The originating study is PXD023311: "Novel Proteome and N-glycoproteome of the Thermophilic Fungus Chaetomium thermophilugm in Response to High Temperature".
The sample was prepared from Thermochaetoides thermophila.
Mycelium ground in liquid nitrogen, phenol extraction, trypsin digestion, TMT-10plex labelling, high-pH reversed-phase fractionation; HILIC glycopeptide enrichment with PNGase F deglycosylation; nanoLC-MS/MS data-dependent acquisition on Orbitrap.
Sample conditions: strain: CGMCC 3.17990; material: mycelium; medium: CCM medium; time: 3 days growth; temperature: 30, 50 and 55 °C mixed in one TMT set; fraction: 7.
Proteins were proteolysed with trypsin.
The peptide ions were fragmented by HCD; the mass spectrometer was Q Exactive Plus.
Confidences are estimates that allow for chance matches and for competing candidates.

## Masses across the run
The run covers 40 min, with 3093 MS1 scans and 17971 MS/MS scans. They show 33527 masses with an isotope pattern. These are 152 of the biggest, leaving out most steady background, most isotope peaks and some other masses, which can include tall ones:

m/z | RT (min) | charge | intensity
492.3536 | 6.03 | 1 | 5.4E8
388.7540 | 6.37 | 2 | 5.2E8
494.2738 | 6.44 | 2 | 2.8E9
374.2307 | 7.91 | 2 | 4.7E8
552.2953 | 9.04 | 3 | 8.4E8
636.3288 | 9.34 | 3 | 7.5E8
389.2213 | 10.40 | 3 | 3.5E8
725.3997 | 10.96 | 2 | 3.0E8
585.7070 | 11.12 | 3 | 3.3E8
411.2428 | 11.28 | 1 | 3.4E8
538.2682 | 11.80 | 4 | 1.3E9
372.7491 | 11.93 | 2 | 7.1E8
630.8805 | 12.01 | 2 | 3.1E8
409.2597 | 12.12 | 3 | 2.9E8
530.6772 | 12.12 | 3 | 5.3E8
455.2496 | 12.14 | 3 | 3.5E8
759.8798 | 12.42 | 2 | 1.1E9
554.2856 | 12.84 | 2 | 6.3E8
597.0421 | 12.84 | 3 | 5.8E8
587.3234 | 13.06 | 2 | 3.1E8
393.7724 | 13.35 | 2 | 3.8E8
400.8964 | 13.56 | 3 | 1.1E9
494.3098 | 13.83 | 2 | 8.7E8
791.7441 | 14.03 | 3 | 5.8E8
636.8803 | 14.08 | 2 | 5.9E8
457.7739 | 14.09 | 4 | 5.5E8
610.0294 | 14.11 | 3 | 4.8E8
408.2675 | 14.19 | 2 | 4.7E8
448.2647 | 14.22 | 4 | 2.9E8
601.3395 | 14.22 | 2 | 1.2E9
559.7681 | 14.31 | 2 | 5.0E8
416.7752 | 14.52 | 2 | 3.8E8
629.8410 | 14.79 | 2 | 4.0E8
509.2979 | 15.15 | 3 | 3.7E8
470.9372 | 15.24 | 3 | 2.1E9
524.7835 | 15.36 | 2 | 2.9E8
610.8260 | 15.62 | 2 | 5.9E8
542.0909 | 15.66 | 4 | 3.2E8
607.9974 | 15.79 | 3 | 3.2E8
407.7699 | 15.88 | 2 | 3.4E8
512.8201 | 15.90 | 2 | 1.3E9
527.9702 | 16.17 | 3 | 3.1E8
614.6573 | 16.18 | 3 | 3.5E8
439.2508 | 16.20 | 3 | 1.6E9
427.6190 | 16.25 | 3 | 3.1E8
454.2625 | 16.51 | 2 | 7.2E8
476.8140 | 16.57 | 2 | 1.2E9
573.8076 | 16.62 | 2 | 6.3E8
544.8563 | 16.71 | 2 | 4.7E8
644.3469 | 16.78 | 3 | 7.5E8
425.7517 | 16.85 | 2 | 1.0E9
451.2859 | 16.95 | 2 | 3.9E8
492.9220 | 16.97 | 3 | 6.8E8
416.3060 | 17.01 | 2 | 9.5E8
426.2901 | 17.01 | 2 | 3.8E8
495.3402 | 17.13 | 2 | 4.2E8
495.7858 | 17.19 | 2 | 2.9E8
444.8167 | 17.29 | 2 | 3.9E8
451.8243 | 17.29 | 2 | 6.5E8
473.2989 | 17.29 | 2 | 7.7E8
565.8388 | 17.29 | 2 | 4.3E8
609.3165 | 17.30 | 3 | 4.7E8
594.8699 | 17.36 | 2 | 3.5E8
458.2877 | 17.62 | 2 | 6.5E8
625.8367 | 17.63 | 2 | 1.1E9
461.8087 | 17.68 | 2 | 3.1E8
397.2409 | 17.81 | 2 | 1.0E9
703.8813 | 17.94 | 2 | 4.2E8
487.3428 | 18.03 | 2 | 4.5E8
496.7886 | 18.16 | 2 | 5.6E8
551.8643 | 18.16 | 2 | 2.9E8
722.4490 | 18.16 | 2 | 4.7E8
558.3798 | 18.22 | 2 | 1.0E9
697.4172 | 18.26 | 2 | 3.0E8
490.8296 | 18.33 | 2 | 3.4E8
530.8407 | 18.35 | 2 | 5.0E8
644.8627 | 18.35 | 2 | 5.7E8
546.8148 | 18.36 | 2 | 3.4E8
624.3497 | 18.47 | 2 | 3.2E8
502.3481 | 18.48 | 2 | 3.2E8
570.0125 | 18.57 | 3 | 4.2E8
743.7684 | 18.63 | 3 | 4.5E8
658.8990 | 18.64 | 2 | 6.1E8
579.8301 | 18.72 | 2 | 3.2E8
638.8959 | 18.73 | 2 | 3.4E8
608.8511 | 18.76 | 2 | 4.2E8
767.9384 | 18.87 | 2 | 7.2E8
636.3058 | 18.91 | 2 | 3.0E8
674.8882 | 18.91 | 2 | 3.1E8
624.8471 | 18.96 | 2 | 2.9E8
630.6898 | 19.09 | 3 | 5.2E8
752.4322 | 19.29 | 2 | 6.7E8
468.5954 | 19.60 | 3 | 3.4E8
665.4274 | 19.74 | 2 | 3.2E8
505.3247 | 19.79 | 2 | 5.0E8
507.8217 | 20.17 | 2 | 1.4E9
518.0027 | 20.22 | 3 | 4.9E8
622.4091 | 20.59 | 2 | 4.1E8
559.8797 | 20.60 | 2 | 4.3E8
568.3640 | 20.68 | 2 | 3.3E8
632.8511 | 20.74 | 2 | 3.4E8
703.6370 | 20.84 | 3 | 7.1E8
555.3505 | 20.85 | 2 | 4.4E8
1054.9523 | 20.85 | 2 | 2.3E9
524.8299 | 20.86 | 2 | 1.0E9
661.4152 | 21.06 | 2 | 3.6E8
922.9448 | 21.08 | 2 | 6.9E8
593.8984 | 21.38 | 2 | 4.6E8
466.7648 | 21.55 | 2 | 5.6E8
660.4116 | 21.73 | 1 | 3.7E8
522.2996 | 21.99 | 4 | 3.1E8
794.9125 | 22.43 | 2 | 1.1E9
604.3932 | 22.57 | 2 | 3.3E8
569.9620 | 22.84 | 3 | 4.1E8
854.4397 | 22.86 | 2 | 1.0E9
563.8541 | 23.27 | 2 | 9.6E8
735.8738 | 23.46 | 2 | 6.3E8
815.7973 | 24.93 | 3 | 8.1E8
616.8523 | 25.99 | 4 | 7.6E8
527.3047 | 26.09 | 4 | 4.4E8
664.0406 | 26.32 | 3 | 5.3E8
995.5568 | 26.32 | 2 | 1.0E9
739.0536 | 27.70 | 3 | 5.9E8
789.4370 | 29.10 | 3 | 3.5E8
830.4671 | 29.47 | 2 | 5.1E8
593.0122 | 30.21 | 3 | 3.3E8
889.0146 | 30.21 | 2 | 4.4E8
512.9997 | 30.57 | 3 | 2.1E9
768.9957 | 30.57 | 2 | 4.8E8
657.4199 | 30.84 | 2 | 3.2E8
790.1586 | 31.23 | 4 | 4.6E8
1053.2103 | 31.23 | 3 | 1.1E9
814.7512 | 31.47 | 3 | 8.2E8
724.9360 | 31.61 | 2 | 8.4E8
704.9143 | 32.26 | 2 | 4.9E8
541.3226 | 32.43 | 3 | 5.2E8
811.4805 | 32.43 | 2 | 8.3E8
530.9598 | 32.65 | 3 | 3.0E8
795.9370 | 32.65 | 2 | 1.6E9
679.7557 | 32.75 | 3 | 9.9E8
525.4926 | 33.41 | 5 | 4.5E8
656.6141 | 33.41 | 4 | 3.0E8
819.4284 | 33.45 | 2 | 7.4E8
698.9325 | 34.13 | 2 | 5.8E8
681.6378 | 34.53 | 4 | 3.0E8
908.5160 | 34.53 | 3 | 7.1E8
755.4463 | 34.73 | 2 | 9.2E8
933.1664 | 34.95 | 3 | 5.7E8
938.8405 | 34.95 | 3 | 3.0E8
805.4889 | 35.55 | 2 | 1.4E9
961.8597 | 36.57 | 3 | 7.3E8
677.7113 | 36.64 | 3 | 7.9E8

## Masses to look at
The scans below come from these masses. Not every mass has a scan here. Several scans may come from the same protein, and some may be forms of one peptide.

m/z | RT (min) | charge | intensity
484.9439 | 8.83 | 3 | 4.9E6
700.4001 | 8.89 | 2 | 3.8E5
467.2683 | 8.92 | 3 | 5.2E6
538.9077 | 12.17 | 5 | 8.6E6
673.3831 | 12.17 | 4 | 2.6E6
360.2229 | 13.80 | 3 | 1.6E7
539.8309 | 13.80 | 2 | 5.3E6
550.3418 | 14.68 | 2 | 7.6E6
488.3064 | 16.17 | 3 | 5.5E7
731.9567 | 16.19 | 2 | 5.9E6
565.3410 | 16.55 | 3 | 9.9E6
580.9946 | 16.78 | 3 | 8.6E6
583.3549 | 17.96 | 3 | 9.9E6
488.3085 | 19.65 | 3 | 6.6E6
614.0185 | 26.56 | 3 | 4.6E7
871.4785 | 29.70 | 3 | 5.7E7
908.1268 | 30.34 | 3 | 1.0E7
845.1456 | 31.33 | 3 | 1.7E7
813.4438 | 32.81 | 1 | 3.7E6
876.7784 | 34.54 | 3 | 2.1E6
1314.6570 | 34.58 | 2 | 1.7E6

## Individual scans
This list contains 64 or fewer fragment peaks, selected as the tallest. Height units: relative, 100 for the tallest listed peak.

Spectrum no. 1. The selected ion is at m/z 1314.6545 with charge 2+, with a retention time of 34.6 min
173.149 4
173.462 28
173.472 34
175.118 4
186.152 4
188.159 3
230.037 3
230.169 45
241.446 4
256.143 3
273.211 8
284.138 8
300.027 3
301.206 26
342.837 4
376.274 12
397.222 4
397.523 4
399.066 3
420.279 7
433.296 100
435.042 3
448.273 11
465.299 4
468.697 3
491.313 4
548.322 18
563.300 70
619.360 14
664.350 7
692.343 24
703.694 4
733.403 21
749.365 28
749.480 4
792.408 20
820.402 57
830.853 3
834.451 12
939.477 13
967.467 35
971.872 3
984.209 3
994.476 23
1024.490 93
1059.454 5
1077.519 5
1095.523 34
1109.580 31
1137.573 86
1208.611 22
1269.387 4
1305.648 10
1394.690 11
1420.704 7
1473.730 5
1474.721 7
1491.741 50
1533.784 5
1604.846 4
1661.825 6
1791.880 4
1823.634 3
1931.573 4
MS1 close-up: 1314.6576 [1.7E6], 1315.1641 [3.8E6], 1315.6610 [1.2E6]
Ions assigned: 376.274 y1, 433.296 y2, 548.322 y3, 619.360 y4, 733.403 y5, 834.451 y6, 994.476 y7, 1095.523 y8, 1208.611 y9, 1394.690 y10, 1491.741 y11, 301.206 b1, 448.273 b2, 563.300 b3, 692.343 b4, 749.365 b5, 820.402 b6, 967.467 b7, 1024.490 b8, 1137.573 b9, 1420.704 b11, 1533.784 b12, 1077.519 y8-H2O, 1473.730 y11-H2O, 1474.721 y11-NH3, 1791.880 y14-NH3, 273.211 a1, 420.279 a2, 664.350 a4, 792.408 a6, 939.477 a7, 1109.580 a9, 1305.648 prec-H2O++, 256.143 internal PW-CO, 284.138 internal PW, 397.222 internal LPW, 230.169 intact tag
Likeliest peptide: (tmt)-AFDEGAFGLPWLTC(cam)TNADGK(tmt) - confident
Protein: Glutathione S-transferase kappa (CTHT_0002970, G0RZH4, Chaetomium thermophilum)

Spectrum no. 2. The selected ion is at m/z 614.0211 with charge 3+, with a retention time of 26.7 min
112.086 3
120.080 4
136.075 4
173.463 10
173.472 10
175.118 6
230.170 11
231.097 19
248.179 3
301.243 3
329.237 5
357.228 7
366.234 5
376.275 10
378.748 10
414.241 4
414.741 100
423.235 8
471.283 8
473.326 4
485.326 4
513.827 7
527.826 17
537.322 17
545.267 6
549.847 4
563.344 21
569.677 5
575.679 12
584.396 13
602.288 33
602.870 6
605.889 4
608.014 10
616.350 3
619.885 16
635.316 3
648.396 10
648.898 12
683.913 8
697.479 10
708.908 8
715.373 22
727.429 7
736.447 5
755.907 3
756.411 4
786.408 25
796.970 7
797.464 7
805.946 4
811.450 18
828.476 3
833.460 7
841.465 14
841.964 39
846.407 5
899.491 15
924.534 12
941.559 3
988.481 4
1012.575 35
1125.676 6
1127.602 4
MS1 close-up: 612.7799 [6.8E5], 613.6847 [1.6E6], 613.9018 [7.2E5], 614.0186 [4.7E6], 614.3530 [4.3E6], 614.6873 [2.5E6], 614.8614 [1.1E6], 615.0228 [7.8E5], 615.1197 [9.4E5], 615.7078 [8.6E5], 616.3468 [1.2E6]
Ions assigned: 231.097 y2, 545.267 y5, 602.288 y6, 715.373 y7, 786.408 y8, 899.491 y9, 1012.575 y10, 1127.602 y11, 756.411 y14++, 329.237 b1, 357.228 b4++, 828.476 b5, 414.741 b5++, 941.559 b6, 471.283 b6++, 527.826 b7++, 1125.676 b8, 563.344 b8++, 619.885 b9++, 648.396 b10++, 683.913 b11++, 727.429 b12++, 811.450 b5-NH3, 924.534 b6-NH3, 796.970 b13-NH3++, 301.243 a1, 608.014 prec-H2O+++, 112.086 imm. R-NH3, 230.170 intact tag, 648.898 b10++ iso1
Likeliest peptide: (tmt)-VLRDDILALGASRPD - confident
Protein: Uncharacterized protein (CTHT_0000280, G0RXT1, Chaetomium thermophilum)

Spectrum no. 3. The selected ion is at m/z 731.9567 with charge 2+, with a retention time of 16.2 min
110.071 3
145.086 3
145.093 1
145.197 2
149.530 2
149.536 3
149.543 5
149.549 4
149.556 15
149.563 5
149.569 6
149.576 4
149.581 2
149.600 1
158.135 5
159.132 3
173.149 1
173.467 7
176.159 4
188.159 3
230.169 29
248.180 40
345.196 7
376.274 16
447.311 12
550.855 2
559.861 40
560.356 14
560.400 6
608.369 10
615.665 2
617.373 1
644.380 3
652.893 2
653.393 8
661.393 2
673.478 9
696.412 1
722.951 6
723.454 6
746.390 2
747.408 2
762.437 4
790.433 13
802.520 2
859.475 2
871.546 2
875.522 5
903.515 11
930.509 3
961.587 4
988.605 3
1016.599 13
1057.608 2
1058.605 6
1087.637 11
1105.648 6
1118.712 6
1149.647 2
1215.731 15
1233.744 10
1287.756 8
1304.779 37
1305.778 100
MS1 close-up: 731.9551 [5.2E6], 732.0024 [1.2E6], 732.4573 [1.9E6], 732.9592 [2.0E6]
Ions assigned: 376.274 y1, 447.311 y2, 560.400 y3, 673.478 y4, 802.520 y5, 661.393 b3, 790.433 b4, 903.515 b5, 1016.599 b6, 1087.637 b7, 762.437 a4, 875.522 a5, 988.605 a6, 722.951 prec-H2O++, 723.454 prec-NH3++, 230.169 intact tag
Likeliest peptide: (tmt)-RFQELIAK(tmt) - fairly confident
Protein: Prefoldin subunit 3 (CTHT_0016360, G0S287, Chaetomium thermophilum)

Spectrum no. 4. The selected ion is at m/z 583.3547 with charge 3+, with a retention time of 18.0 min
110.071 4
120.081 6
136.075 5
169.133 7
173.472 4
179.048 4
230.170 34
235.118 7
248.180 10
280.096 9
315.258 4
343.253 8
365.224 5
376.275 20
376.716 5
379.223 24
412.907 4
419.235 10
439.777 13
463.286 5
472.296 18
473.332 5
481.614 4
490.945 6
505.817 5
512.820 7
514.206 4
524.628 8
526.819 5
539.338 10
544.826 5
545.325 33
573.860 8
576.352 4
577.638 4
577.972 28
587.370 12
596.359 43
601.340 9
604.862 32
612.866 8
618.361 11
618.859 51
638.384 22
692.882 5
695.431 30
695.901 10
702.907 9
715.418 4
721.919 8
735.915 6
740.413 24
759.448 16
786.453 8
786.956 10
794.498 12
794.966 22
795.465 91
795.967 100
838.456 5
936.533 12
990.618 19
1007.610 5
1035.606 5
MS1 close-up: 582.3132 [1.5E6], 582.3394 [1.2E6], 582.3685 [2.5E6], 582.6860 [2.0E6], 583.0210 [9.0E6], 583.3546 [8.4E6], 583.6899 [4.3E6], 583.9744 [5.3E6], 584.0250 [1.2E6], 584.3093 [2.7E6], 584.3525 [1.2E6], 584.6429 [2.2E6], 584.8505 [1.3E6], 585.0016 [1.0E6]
Ions assigned: 376.275 y1, 539.338 y2, 596.359 y3, 695.431 y4, 794.498 y5, 990.618 y7, 573.860 y8++, 638.384 y9++, 702.907 y10++, 343.253 b1, 472.296 b2, 601.340 b3, 379.223 b4++, 526.819 b7++, 576.352 b8++, 604.862 b9++, 740.413 b4-NH3, 419.235 b5-NH3++, 936.533 b6-NH3, 1035.606 b7-NH3, 315.258 a1, 136.075 imm. Y, 230.170 intact tag
Likeliest peptide: (tmt)-IEERPVVVGYK(tmt) selected as M+1 - confident
Protein: Thioredoxin domain-containing protein (CTHT_0024610, G0S5F4, Chaetomium thermophilum)

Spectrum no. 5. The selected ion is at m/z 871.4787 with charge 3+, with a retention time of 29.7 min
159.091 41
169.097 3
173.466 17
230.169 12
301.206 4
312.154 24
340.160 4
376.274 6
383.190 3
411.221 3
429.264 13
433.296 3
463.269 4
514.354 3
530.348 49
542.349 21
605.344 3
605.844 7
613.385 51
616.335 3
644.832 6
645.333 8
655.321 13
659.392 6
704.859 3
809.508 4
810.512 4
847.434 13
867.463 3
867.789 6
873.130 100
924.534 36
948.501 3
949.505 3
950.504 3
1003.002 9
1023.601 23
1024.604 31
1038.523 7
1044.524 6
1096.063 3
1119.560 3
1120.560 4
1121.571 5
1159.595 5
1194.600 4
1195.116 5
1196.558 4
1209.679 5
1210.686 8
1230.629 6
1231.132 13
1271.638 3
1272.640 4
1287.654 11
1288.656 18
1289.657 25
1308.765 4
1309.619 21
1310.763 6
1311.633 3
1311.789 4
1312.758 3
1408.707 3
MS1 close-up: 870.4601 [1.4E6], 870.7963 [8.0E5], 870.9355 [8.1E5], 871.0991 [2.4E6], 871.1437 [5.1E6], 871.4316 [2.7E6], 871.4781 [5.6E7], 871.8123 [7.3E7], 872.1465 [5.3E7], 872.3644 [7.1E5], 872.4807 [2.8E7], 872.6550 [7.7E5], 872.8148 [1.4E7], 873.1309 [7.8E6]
Ions assigned: no ion series assigned
Likeliest peptide: no reliable match

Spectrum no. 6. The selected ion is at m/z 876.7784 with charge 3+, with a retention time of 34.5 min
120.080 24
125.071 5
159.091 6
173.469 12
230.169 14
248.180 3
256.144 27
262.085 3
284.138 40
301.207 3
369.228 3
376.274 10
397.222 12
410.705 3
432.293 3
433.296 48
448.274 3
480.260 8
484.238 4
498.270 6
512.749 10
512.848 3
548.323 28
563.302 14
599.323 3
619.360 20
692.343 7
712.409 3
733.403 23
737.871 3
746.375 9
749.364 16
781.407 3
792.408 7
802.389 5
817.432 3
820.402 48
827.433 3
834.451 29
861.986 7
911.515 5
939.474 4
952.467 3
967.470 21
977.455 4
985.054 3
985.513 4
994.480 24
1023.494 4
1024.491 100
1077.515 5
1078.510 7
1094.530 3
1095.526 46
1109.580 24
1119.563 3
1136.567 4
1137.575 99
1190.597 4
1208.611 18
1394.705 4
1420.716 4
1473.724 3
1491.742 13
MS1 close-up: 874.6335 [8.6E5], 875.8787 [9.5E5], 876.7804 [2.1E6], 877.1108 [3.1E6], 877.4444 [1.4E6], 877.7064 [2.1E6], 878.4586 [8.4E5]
Same neutral mass as scan 1, at another charge and at about the same time. The peaks in common include that scan's y3, y4, y5, y6, y7, y8, y9 and y11.
Ions assigned: 376.274 y1, 433.296 y2, 548.323 y3, 619.360 y4, 733.403 y5, 834.451 y6, 994.480 y7, 1095.526 y8, 1208.611 y9, 1491.742 y11, 746.375 y11++, 301.207 b1, 448.274 b2, 563.302 b3, 692.343 b4, 749.364 b5, 820.402 b6, 967.470 b7, 1024.491 b8, 1137.575 b9, 1420.716 b11, 977.455 y7-NH3, 1077.515 y8-H2O, 1078.510 y8-NH3, 1190.597 y9-H2O, 1473.724 y11-H2O, 802.389 b6-H2O, 1119.563 b9-H2O, 792.408 a6, 939.474 a7, 1109.580 a9, 256.144 internal PW-CO, 262.085 internal TC(cam), 284.138 internal PW, 397.222 internal LPW, 498.270 internal PWLT, 120.080 imm. F, 159.091 imm. W, 230.169 intact tag
Likeliest peptide: (tmt)-AFDEGAFGLPWLTC(cam)TNADGK(tmt) - confident
Protein: Glutathione S-transferase kappa (CTHT_0002970, G0RZH4, Chaetomium thermophilum)

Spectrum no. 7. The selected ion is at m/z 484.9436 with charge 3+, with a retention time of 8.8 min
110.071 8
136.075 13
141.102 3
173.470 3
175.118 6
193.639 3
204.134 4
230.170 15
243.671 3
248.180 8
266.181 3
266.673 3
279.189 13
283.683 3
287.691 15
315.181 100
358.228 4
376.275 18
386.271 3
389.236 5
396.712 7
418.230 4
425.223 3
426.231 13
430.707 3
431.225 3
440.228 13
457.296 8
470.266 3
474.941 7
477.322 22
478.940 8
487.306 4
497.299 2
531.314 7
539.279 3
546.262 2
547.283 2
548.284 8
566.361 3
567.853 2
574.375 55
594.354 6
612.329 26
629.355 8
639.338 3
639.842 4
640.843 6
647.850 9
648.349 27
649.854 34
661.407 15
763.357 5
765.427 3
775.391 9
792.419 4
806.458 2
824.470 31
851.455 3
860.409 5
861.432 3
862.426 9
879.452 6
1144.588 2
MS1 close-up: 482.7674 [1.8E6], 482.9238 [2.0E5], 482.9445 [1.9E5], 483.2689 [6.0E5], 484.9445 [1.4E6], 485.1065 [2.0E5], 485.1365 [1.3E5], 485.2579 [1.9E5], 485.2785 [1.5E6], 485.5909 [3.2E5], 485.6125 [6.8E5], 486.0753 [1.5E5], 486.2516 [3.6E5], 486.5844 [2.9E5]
Ions assigned: 376.275 y1, 477.322 y2, 574.375 y3, 287.691 y3++, 661.407 y4, 824.470 y5, 386.271 b1, 193.639 b1++, 629.355 b3, 315.181 b3++, 792.419 b4, 396.712 b4++, 879.452 b5, 440.228 b5++, 539.279 b7++, 806.458 y5-H2O, 497.299 b2-NH3, 612.329 b3-NH3, 775.391 b4-NH3, 861.432 b5-H2O, 862.426 b5-NH3, 431.225 b5-H2O++, 851.455 a5, 478.940 prec-H2O+++, 136.075 imm. Y, 230.170 intact tag
Likeliest peptide: (tmt)-RQDYSPTK(tmt) - confident
Protein: Uncharacterized protein (CTHT_0073780, G0SHY1, Chaetomium thermophilum)

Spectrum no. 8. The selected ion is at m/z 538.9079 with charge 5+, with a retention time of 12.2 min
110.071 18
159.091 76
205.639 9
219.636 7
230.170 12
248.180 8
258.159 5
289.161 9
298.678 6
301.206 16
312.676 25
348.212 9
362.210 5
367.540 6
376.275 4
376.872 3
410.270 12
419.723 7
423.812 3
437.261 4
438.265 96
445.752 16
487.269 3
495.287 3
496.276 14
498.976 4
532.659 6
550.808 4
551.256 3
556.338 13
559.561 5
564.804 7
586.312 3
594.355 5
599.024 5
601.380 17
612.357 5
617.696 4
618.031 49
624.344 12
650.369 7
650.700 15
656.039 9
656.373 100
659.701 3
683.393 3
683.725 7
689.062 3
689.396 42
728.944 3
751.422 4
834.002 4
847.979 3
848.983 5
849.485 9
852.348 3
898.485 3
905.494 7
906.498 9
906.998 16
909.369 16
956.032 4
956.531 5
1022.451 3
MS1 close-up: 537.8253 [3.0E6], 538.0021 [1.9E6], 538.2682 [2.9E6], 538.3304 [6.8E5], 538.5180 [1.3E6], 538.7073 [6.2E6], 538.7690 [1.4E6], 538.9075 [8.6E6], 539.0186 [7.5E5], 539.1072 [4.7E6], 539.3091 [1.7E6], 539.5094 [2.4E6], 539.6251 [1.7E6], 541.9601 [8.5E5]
Ions assigned: 376.275 y1, 423.812 y3++, 601.380 y6++, 498.976 y8+++, 532.659 y9+++, 834.002 y10++, 556.338 y10+++, 599.024 y11+++, 618.031 y12+++, 656.373 y13+++, 689.396 y14+++, 751.422 y15+++, 301.206 b1, 438.265 b2, 219.636 b2++, 624.344 b3, 312.676 b3++, 362.210 b4++, 419.723 b5++, 410.270 a2, 110.071 imm. H, 159.091 imm. W, 230.170 intact tag
Likeliest peptide: (tmt)-AHWVDGQATHRPEELK(tmt)K(tmt) selected as M+1 - confident
Protein: Glutathione S-transferase kappa (CTHT_0002970, G0RZH4, Chaetomium thermophilum)

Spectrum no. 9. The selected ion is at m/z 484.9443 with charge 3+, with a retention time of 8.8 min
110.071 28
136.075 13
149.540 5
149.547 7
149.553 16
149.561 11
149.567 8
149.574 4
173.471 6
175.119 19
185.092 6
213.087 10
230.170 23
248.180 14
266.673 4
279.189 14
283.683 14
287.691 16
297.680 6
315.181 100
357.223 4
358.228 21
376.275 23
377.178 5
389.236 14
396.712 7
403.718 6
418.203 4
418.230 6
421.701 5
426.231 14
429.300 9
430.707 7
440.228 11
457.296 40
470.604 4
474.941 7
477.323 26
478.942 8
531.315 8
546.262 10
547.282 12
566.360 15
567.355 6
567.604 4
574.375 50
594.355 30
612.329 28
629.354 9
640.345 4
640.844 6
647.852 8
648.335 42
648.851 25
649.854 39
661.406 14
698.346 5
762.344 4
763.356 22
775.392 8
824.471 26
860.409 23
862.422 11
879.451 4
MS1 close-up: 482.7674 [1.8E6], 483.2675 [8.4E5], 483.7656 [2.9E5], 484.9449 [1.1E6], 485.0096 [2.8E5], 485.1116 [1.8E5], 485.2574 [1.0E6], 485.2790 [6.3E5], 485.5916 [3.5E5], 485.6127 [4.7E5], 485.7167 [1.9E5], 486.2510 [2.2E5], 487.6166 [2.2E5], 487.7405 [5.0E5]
Same precursor as scan 7 and at about the same time. The peaks in common include scan 7's b5, b5++, y1, y2, y3, y3++, y4 and y5.
Ions assigned: 376.275 y1, 477.323 y2, 574.375 y3, 287.691 y3++, 661.406 y4, 824.471 y5, 629.354 b3, 315.181 b3++, 396.712 b4++, 879.451 b5, 440.228 b5++, 612.329 b3-NH3, 775.392 b4-NH3, 862.422 b5-NH3, 478.942 prec-H2O+++, 136.075 imm. Y, 230.170 intact tag
Likeliest peptide: (tmt)-RQDYSPTK(tmt) - confident
Protein: Uncharacterized protein (CTHT_0073780, G0SHY1, Chaetomium thermophilum)

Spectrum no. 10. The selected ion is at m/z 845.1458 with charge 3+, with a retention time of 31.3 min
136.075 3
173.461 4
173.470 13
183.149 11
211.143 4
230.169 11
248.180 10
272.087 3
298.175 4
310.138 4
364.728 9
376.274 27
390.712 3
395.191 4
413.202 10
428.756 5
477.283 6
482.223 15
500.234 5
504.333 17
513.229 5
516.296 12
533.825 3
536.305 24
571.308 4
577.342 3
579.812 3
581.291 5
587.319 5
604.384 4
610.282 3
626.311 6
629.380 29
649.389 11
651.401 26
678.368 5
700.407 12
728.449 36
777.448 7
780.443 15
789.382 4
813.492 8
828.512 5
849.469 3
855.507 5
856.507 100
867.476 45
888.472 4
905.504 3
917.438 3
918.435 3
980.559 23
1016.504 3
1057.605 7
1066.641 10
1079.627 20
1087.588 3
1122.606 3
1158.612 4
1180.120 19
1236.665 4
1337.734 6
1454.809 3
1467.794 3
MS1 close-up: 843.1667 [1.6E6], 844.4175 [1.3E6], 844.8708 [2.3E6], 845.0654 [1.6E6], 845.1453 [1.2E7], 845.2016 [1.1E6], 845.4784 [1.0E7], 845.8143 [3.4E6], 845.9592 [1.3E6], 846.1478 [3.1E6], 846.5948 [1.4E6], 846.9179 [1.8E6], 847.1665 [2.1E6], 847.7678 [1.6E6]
Ions assigned: 376.274 y1, 504.333 y2, 651.401 y3, 780.443 y4, 867.476 y5, 980.559 y6, 1079.627 y7, 1467.794 y11, 516.296 b3, 629.380 b4, 728.449 b5, 856.507 b6, 1066.641 b8, 1454.809 b12, 849.469 y5-H2O, 1337.734 b11-H2O, 828.512 a6, 183.149 internal PI-CO, 211.143 internal PI, 298.175 internal PIS, 413.202 internal PISD, 500.234 internal PISDS, 230.169 intact tag
Likeliest peptide: (tmt)-SAQIVQPISDSVVLSEFQK(tmt) - confident
Protein: Thioredoxin domain-containing protein (CTHT_0024610, G0S5F4, Chaetomium thermophilum)

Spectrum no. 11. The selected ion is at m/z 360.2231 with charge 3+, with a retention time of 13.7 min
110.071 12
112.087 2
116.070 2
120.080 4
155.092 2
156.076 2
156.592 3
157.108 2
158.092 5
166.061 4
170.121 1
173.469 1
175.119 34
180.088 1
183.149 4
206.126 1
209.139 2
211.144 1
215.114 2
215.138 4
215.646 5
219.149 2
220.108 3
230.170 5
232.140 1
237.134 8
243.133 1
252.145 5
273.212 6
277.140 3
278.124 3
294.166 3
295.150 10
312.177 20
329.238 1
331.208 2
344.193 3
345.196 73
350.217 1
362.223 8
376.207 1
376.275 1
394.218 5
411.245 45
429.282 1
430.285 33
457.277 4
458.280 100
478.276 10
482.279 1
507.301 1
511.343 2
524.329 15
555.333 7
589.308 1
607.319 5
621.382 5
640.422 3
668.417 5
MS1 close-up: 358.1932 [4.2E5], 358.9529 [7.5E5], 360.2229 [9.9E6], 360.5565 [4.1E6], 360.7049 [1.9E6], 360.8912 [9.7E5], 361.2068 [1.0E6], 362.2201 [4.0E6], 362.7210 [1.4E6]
Ions assigned: 175.119 y1, 312.177 y2, 156.592 y2++, 411.245 y3, 206.126 y3++, 524.329 y4, 621.382 y5, 345.196 b1, 458.280 b2, 555.333 b3, 668.417 b4, 157.108 y1-H2O, 158.092 y1-NH3, 294.166 y2-H2O, 295.150 y2-NH3, 394.218 y3-NH3, 507.301 y4-NH3, 430.285 a2, 640.422 a4, 183.149 internal IP-CO, 209.139 internal VH-CO, 211.144 internal IP, 237.134 internal VH, 350.217 internal IVH, 110.071 imm. H, 112.087 imm. R-NH3, 230.170 intact tag
Likeliest peptide: (tmt)-DIPIVHR - confident
Protein: Signal peptidase complex catalytic subunit SEC11 (CTHT_0035830, G0S718, Chaetomium thermophilum)

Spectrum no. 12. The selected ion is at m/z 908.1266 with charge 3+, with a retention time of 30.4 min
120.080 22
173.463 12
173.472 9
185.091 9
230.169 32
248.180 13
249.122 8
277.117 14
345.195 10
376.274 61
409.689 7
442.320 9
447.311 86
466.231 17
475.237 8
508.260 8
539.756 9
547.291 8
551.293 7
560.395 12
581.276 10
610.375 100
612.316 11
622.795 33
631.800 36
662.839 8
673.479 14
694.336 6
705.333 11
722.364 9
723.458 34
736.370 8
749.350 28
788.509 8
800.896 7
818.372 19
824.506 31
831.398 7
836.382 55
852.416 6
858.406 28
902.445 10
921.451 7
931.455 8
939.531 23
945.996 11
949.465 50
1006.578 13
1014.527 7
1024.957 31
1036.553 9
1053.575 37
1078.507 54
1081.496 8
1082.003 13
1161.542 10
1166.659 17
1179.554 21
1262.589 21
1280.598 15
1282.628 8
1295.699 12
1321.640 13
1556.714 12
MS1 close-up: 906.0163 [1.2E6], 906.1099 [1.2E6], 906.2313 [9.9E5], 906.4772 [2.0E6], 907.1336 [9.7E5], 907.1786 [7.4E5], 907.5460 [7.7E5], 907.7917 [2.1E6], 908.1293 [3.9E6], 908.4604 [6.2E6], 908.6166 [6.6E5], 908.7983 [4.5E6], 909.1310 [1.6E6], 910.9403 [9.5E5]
Ions assigned: 376.274 y1, 447.311 y2, 610.375 y3, 723.458 y4, 824.506 y5, 939.531 y6, 1053.575 y7, 1166.659 y8, 1295.699 y9, 547.291 b3, 749.350 b5, 836.382 b6, 949.465 b7, 1078.507 b8, 1179.554 b9, 1280.598 b10, 1556.714 b12, 1036.553 y7-NH3, 818.372 b6-H2O, 931.455 b7-H2O, 1161.542 b9-H2O, 1262.589 b10-H2O, 902.445 prec-NH3+++, 249.122 internal TF, 277.117 internal FE, 120.080 imm. F, 230.169 intact tag
Likeliest peptide: (tmt)-TSESDSIETTFELNDTLYAK(tmt) - confident
Protein: Prefoldin subunit 3 (CTHT_0016360, G0S287, Chaetomium thermophilum)

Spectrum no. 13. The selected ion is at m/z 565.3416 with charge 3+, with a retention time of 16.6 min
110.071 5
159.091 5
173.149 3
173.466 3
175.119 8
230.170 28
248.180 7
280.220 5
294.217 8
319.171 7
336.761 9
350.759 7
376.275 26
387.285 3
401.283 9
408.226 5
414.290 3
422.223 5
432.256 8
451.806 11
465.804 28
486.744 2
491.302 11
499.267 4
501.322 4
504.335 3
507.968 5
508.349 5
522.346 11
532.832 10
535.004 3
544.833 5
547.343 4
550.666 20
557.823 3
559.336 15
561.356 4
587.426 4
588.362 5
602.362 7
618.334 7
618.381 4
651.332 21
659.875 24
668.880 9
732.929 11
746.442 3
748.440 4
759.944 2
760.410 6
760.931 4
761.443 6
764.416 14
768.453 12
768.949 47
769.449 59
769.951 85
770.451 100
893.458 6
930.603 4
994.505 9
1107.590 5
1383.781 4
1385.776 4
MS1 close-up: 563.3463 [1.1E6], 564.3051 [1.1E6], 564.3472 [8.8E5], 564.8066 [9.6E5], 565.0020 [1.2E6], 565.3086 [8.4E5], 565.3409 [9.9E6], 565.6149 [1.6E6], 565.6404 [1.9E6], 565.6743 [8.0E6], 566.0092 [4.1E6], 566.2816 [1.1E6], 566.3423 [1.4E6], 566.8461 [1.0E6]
Ions assigned: 376.275 y1, 491.302 y2, 651.332 y3, 764.416 y4, 893.458 y5, 994.505 y6, 1107.590 y7, 587.426 b1, 294.217 b1++, 350.759 b2++, 401.283 b3++, 930.603 b4, 465.804 b4++, 522.346 b5++, 602.362 b6++, 659.875 b7++, 559.336 prec-H2O+++, 230.170 intact tag
Likeliest peptide: (tmt)-K(tmt)ITELC(cam)DK(tmt) - confident
Protein: Dynamin-like GTPase MGM1, mitochondrial (MGM1, G0SGC7, Chaetomium thermophilum)

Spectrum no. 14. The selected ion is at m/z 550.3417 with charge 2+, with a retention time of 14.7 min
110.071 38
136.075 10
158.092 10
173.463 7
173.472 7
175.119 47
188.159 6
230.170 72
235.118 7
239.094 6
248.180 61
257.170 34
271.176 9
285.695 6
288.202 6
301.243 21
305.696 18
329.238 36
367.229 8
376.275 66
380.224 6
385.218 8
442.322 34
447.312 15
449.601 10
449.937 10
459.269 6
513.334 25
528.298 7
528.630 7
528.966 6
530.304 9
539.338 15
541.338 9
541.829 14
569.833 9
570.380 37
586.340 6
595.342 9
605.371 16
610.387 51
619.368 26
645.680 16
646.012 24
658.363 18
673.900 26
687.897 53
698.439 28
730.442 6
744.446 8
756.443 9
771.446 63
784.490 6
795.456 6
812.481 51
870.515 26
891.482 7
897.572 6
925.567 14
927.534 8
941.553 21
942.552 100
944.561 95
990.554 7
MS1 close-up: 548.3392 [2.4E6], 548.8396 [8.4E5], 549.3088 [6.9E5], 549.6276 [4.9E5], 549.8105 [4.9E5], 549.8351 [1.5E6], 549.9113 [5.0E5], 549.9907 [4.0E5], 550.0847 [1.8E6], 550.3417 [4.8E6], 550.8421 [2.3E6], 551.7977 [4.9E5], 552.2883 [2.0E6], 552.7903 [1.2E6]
Ions assigned: 175.119 y1, 288.202 y2, 530.304 y4, 658.363 y5, 771.446 y6, 329.238 b1, 442.322 b2, 570.380 b3, 698.439 b4, 812.481 b5, 925.567 b6, 158.092 y1-NH3, 271.176 y2-NH3, 385.218 y3-NH3, 795.456 b5-NH3, 301.243 a1, 784.490 a5, 897.572 a6, 541.338 prec-H2O++, 541.829 prec-NH3++, 230.170 intact tag
Likeliest peptide: (tmt)-VLQQNLR - confident
Protein: Exocyst complex component Sec8 (CTHT_0061930, G0SE01, Chaetomium thermophilum)

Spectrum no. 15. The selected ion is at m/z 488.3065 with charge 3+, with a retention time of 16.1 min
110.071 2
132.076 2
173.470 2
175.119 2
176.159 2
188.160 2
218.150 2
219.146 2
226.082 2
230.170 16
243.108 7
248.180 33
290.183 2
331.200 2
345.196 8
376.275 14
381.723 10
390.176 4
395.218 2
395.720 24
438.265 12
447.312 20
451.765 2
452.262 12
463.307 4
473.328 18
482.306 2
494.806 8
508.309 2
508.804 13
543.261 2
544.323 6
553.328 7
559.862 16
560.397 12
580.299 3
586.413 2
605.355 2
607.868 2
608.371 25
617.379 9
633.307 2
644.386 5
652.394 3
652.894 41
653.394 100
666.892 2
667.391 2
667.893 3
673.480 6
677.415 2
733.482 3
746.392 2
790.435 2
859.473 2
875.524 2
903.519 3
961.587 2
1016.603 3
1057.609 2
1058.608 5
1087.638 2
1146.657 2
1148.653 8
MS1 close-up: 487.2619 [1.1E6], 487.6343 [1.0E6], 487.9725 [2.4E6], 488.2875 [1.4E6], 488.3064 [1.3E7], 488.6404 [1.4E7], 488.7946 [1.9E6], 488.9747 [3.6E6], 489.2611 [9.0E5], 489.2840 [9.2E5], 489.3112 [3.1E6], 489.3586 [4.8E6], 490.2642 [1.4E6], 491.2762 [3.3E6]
Same neutral mass as scan 3, in a different charge state and at about the same time. Shared peaks include scan 3's b4, b5, b6, b7, y1, y2, y3 and y4.
Ions assigned: 376.275 y1, 447.312 y2, 560.397 y3, 673.480 y4, 331.200 b3++, 790.435 b4, 395.720 b4++, 903.519 b5, 452.262 b5++, 1016.603 b6, 508.804 b6++, 1087.638 b7, 544.323 b7++, 875.524 a5, 482.306 prec-H2O+++, 230.170 intact tag
Likeliest peptide: (tmt)-RFQELIAK(tmt) - fairly confident
Protein: Prefoldin subunit 3 (CTHT_0016360, G0S287, Chaetomium thermophilum)

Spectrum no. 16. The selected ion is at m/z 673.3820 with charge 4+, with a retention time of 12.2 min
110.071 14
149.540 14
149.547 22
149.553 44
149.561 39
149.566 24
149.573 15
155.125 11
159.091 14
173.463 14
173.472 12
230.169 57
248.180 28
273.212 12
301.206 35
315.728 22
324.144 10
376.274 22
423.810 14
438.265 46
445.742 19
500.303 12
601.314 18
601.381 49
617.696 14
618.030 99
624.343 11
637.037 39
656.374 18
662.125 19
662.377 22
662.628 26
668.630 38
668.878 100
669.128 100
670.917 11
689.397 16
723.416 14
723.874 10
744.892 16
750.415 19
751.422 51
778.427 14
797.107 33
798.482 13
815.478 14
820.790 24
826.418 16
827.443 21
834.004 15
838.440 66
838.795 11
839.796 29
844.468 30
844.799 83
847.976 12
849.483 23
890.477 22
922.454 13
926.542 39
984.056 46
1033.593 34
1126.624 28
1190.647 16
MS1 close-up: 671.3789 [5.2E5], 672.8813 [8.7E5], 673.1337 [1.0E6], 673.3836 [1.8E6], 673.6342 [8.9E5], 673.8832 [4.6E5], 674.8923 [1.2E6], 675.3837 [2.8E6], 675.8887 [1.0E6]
Ions assigned: 376.274 y1, 423.810 y3++, 601.381 y6++, 798.482 y9++, 834.004 y10++, 926.542 y12++, 618.030 y12+++, 984.056 y13++, 656.374 y13+++, 1033.593 y14++, 689.397 y14+++, 1126.624 y15++, 751.422 y15+++, 797.107 y16+++, 301.206 b1, 438.265 b2, 624.343 b3, 723.416 b4, 838.440 b5, 744.892 b11++, 922.454 b14++, 670.917 y7-NH3++, 273.212 a1, 668.630 prec-H2O++++, 668.878 prec-NH3++++, 324.144 internal HW, 110.071 imm. H, 159.091 imm. W, 230.169 intact tag, 669.128 prec-NH3++++ iso1
Likeliest peptide: (tmt)-AHWVDGQATHRPEELK(tmt)K(tmt) selected as M+1 - confident
Protein: Glutathione S-transferase kappa (CTHT_0002970, G0RZH4, Chaetomium thermophilum)

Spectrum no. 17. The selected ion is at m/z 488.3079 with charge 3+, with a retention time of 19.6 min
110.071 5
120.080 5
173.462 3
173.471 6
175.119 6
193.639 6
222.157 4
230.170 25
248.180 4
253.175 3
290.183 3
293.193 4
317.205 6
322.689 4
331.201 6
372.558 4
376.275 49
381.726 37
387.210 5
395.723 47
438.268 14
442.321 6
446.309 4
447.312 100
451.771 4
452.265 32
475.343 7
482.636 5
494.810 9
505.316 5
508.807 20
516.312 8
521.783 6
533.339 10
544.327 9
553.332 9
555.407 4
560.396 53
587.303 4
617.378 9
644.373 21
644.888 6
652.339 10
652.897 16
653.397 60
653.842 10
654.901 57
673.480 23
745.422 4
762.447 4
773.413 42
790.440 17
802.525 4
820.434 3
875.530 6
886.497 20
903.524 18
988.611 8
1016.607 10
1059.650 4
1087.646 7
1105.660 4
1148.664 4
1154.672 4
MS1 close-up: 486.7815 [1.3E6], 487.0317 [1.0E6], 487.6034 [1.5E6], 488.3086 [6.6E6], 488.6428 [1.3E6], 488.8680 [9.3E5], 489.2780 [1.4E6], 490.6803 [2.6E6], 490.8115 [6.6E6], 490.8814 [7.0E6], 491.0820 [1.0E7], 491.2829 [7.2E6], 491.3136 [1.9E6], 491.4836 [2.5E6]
The same neutral mass as scan 3, in a different charge state, but 3 min later. Shared peaks include scan 3's b5, b6, b7, y1, y2, y3, y4 and y5.
Ions assigned: 376.275 y1, 447.312 y2, 560.396 y3, 673.480 y4, 802.525 y5, 193.639 b1++, 533.339 b2, 331.201 b3++, 790.440 b4, 395.723 b4++, 903.524 b5, 452.265 b5++, 1016.607 b6, 508.807 b6++, 1087.646 b7, 544.327 b7++, 516.312 b2-NH3, 644.373 b3-NH3, 322.689 b3-NH3++, 773.413 b4-NH3, 387.210 b4-NH3++, 886.497 b5-NH3, 762.447 a4, 875.530 a5, 988.611 a6, 1059.650 a7, 482.636 prec-NH3+++, 120.080 imm. F, 230.170 intact tag
Likeliest peptide: (tmt)-RFQELIAK(tmt) - confident
Protein: Prefoldin subunit 3 (CTHT_0016360, G0S287, Chaetomium thermophilum)

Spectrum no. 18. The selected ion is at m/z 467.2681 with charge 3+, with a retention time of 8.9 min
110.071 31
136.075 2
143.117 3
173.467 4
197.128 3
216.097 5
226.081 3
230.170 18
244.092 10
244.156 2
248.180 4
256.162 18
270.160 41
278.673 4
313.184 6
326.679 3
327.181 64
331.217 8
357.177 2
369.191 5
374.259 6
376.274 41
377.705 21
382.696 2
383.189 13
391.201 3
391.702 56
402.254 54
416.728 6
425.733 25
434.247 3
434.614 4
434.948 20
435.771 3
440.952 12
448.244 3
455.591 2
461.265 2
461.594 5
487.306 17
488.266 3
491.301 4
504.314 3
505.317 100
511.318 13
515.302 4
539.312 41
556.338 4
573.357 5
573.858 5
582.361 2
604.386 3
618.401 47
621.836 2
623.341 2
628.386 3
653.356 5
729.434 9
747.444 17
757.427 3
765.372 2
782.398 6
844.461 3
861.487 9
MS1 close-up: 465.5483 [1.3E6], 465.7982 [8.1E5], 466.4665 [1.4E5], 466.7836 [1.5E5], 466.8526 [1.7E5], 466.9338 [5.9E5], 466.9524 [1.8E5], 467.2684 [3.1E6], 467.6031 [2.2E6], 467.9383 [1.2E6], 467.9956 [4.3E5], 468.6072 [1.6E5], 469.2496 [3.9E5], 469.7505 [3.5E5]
Ions assigned: 376.274 y1, 505.317 y2, 618.401 y3, 747.444 y4, 861.487 y5, 331.217 b1, 402.254 b2, 539.312 b3, 270.160 b3++, 653.356 b4, 327.181 b4++, 782.398 b5, 391.702 b5++, 448.244 b6++, 487.306 y2-H2O, 244.156 y2-H2O++, 729.434 y4-H2O, 844.461 y5-NH3, 765.372 b5-NH3, 382.696 b5-H2O++, 383.189 b5-NH3++, 374.259 a2, 511.318 a3, 461.265 prec-H2O+++, 461.594 prec-NH3+++, 216.097 internal NE-CO, 226.081 internal NE-H2O, 244.092 internal NE, 357.177 internal NEI, 110.071 imm. H, 230.170 intact tag
Likeliest peptide: (tmt)-TAHNEIEK(tmt) - confident
Protein: Putative specific RNA polymerase II transcription factor (CTHT_0041170, G0SA66, Chaetomium thermophilum)

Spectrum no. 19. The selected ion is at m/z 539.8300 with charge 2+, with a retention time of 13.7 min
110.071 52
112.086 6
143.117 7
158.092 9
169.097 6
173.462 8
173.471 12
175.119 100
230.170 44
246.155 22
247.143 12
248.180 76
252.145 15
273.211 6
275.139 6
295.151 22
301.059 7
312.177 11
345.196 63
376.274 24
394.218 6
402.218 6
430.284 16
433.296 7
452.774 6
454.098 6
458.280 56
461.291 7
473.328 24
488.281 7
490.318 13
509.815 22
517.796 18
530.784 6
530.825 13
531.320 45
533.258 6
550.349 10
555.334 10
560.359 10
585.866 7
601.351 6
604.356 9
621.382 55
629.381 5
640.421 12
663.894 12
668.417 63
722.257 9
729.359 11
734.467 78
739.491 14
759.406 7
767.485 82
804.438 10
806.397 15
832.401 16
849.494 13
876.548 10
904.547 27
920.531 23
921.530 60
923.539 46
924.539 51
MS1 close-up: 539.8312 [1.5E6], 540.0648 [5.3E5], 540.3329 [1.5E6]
The same neutral mass as scan 11, at another charge and at about the same time. The peaks in common include that scan's b1, b2, b3, b4, y1, y2 and y5.
Ions assigned: 175.119 y1, 312.177 y2, 621.382 y5, 734.467 y6, 345.196 b1, 458.280 b2, 555.334 b3, 668.417 b4, 767.485 b5, 904.547 b6, 452.774 b6++, 158.092 y1-NH3, 295.151 y2-NH3, 394.218 y3-NH3, 604.356 y5-NH3, 430.284 a2, 640.421 a4, 739.491 a5, 876.548 a6, 530.825 prec-H2O++, 531.320 prec-NH3++, 110.071 imm. H, 112.086 imm. R-NH3, 230.170 intact tag
Likeliest peptide: (tmt)-DIPIVHR - confident
Protein: Signal peptidase complex catalytic subunit SEC11 (CTHT_0035830, G0S718, Chaetomium thermophilum)

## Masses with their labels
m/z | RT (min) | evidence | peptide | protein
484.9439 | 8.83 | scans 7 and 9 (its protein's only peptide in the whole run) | (tmt)-RQDYSPTK(tmt) | Uncharacterized protein (G0SHY1) (rests on one peptide)
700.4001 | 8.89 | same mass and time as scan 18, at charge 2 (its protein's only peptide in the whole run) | (tmt)-TAHNEIEK(tmt) | Putative specific RNA polymerase II transcription factor (G0SA66) (rests on one peptide)
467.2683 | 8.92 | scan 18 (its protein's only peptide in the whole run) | (tmt)-TAHNEIEK(tmt) | Putative specific RNA polymerase II transcription factor (G0SA66) (rests on one peptide)
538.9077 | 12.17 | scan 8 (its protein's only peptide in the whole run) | (tmt)-AHWVDGQATHRPEELK(tmt)K(tmt) selected as M+1 | Glutathione S-transferase kappa (G0RZH4) (rests on one peptide)
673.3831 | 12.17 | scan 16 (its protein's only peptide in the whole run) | (tmt)-AHWVDGQATHRPEELK(tmt)K(tmt) selected as M+1 | Glutathione S-transferase kappa (G0RZH4) (rests on one peptide)
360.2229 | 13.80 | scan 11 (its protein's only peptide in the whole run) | (tmt)-DIPIVHR | Signal peptidase complex catalytic subunit SEC11 (G0S718) (rests on one peptide)
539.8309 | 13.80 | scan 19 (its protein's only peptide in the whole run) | (tmt)-DIPIVHR | Signal peptidase complex catalytic subunit SEC11 (G0S718) (rests on one peptide)
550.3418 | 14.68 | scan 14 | (tmt)-VLQQNLR | Exocyst complex component Sec8 (G0SE01)
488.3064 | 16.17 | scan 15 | (tmt)-RFQELIAK(tmt) | Prefoldin subunit 3 (G0S287)
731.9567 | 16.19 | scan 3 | (tmt)-RFQELIAK(tmt) | Prefoldin subunit 3 (G0S287)
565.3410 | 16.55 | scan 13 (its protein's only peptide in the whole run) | (tmt)-K(tmt)ITELC(cam)DK(tmt) | MGM1 (rests on one peptide)
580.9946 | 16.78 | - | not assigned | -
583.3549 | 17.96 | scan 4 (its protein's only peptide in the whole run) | (tmt)-IEERPVVVGYK(tmt) selected as M+1 | Thioredoxin domain-containing protein (G0S5F4) (rests on one peptide)
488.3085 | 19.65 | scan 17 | (tmt)-RFQELIAK(tmt) | Prefoldin subunit 3 (G0S287)
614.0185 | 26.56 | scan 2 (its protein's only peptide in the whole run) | (tmt)-VLRDDILALGASRPD | Uncharacterized protein (G0RXT1) (rests on one peptide)
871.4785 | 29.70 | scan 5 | not assigned | -
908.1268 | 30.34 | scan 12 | (tmt)-TSESDSIETTFELNDTLYAK(tmt) | Prefoldin subunit 3 (G0S287)
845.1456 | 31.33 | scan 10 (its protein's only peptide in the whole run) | (tmt)-SAQIVQPISDSVVLSEFQK(tmt) | Thioredoxin domain-containing protein (G0S5F4) (rests on one peptide)
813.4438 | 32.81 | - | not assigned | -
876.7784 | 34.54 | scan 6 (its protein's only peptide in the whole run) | (tmt)-AFDEGAFGLPWLTC(cam)TNADGK(tmt) | Glutathione S-transferase kappa (G0RZH4) (rests on one peptide)
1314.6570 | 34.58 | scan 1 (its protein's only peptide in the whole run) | (tmt)-AFDEGAFGLPWLTC(cam)TNADGK(tmt) | Glutathione S-transferase kappa (G0RZH4) (rests on one peptide)

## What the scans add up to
- Scans 1, 6, 8 and 16: 2 peptides of Glutathione S-transferase kappa (CTHT_0002970, G0RZH4, Chaetomium thermophilum). These scans cover residues 124-140 and 174-193 of its 224 residues.
- Scans 3, 12, 15 and 17: 2 peptides of Prefoldin subunit 3 (CTHT_0016360, G0S287, Chaetomium thermophilum). These scans cover residues 46-53 and 89-108 of its 196 residues.
- Scans 4 and 10: 2 peptides of Thioredoxin domain-containing protein (CTHT_0024610, G0S5F4, Chaetomium thermophilum). These scans cover residues 84-102 and 150-160 of its 223 residues.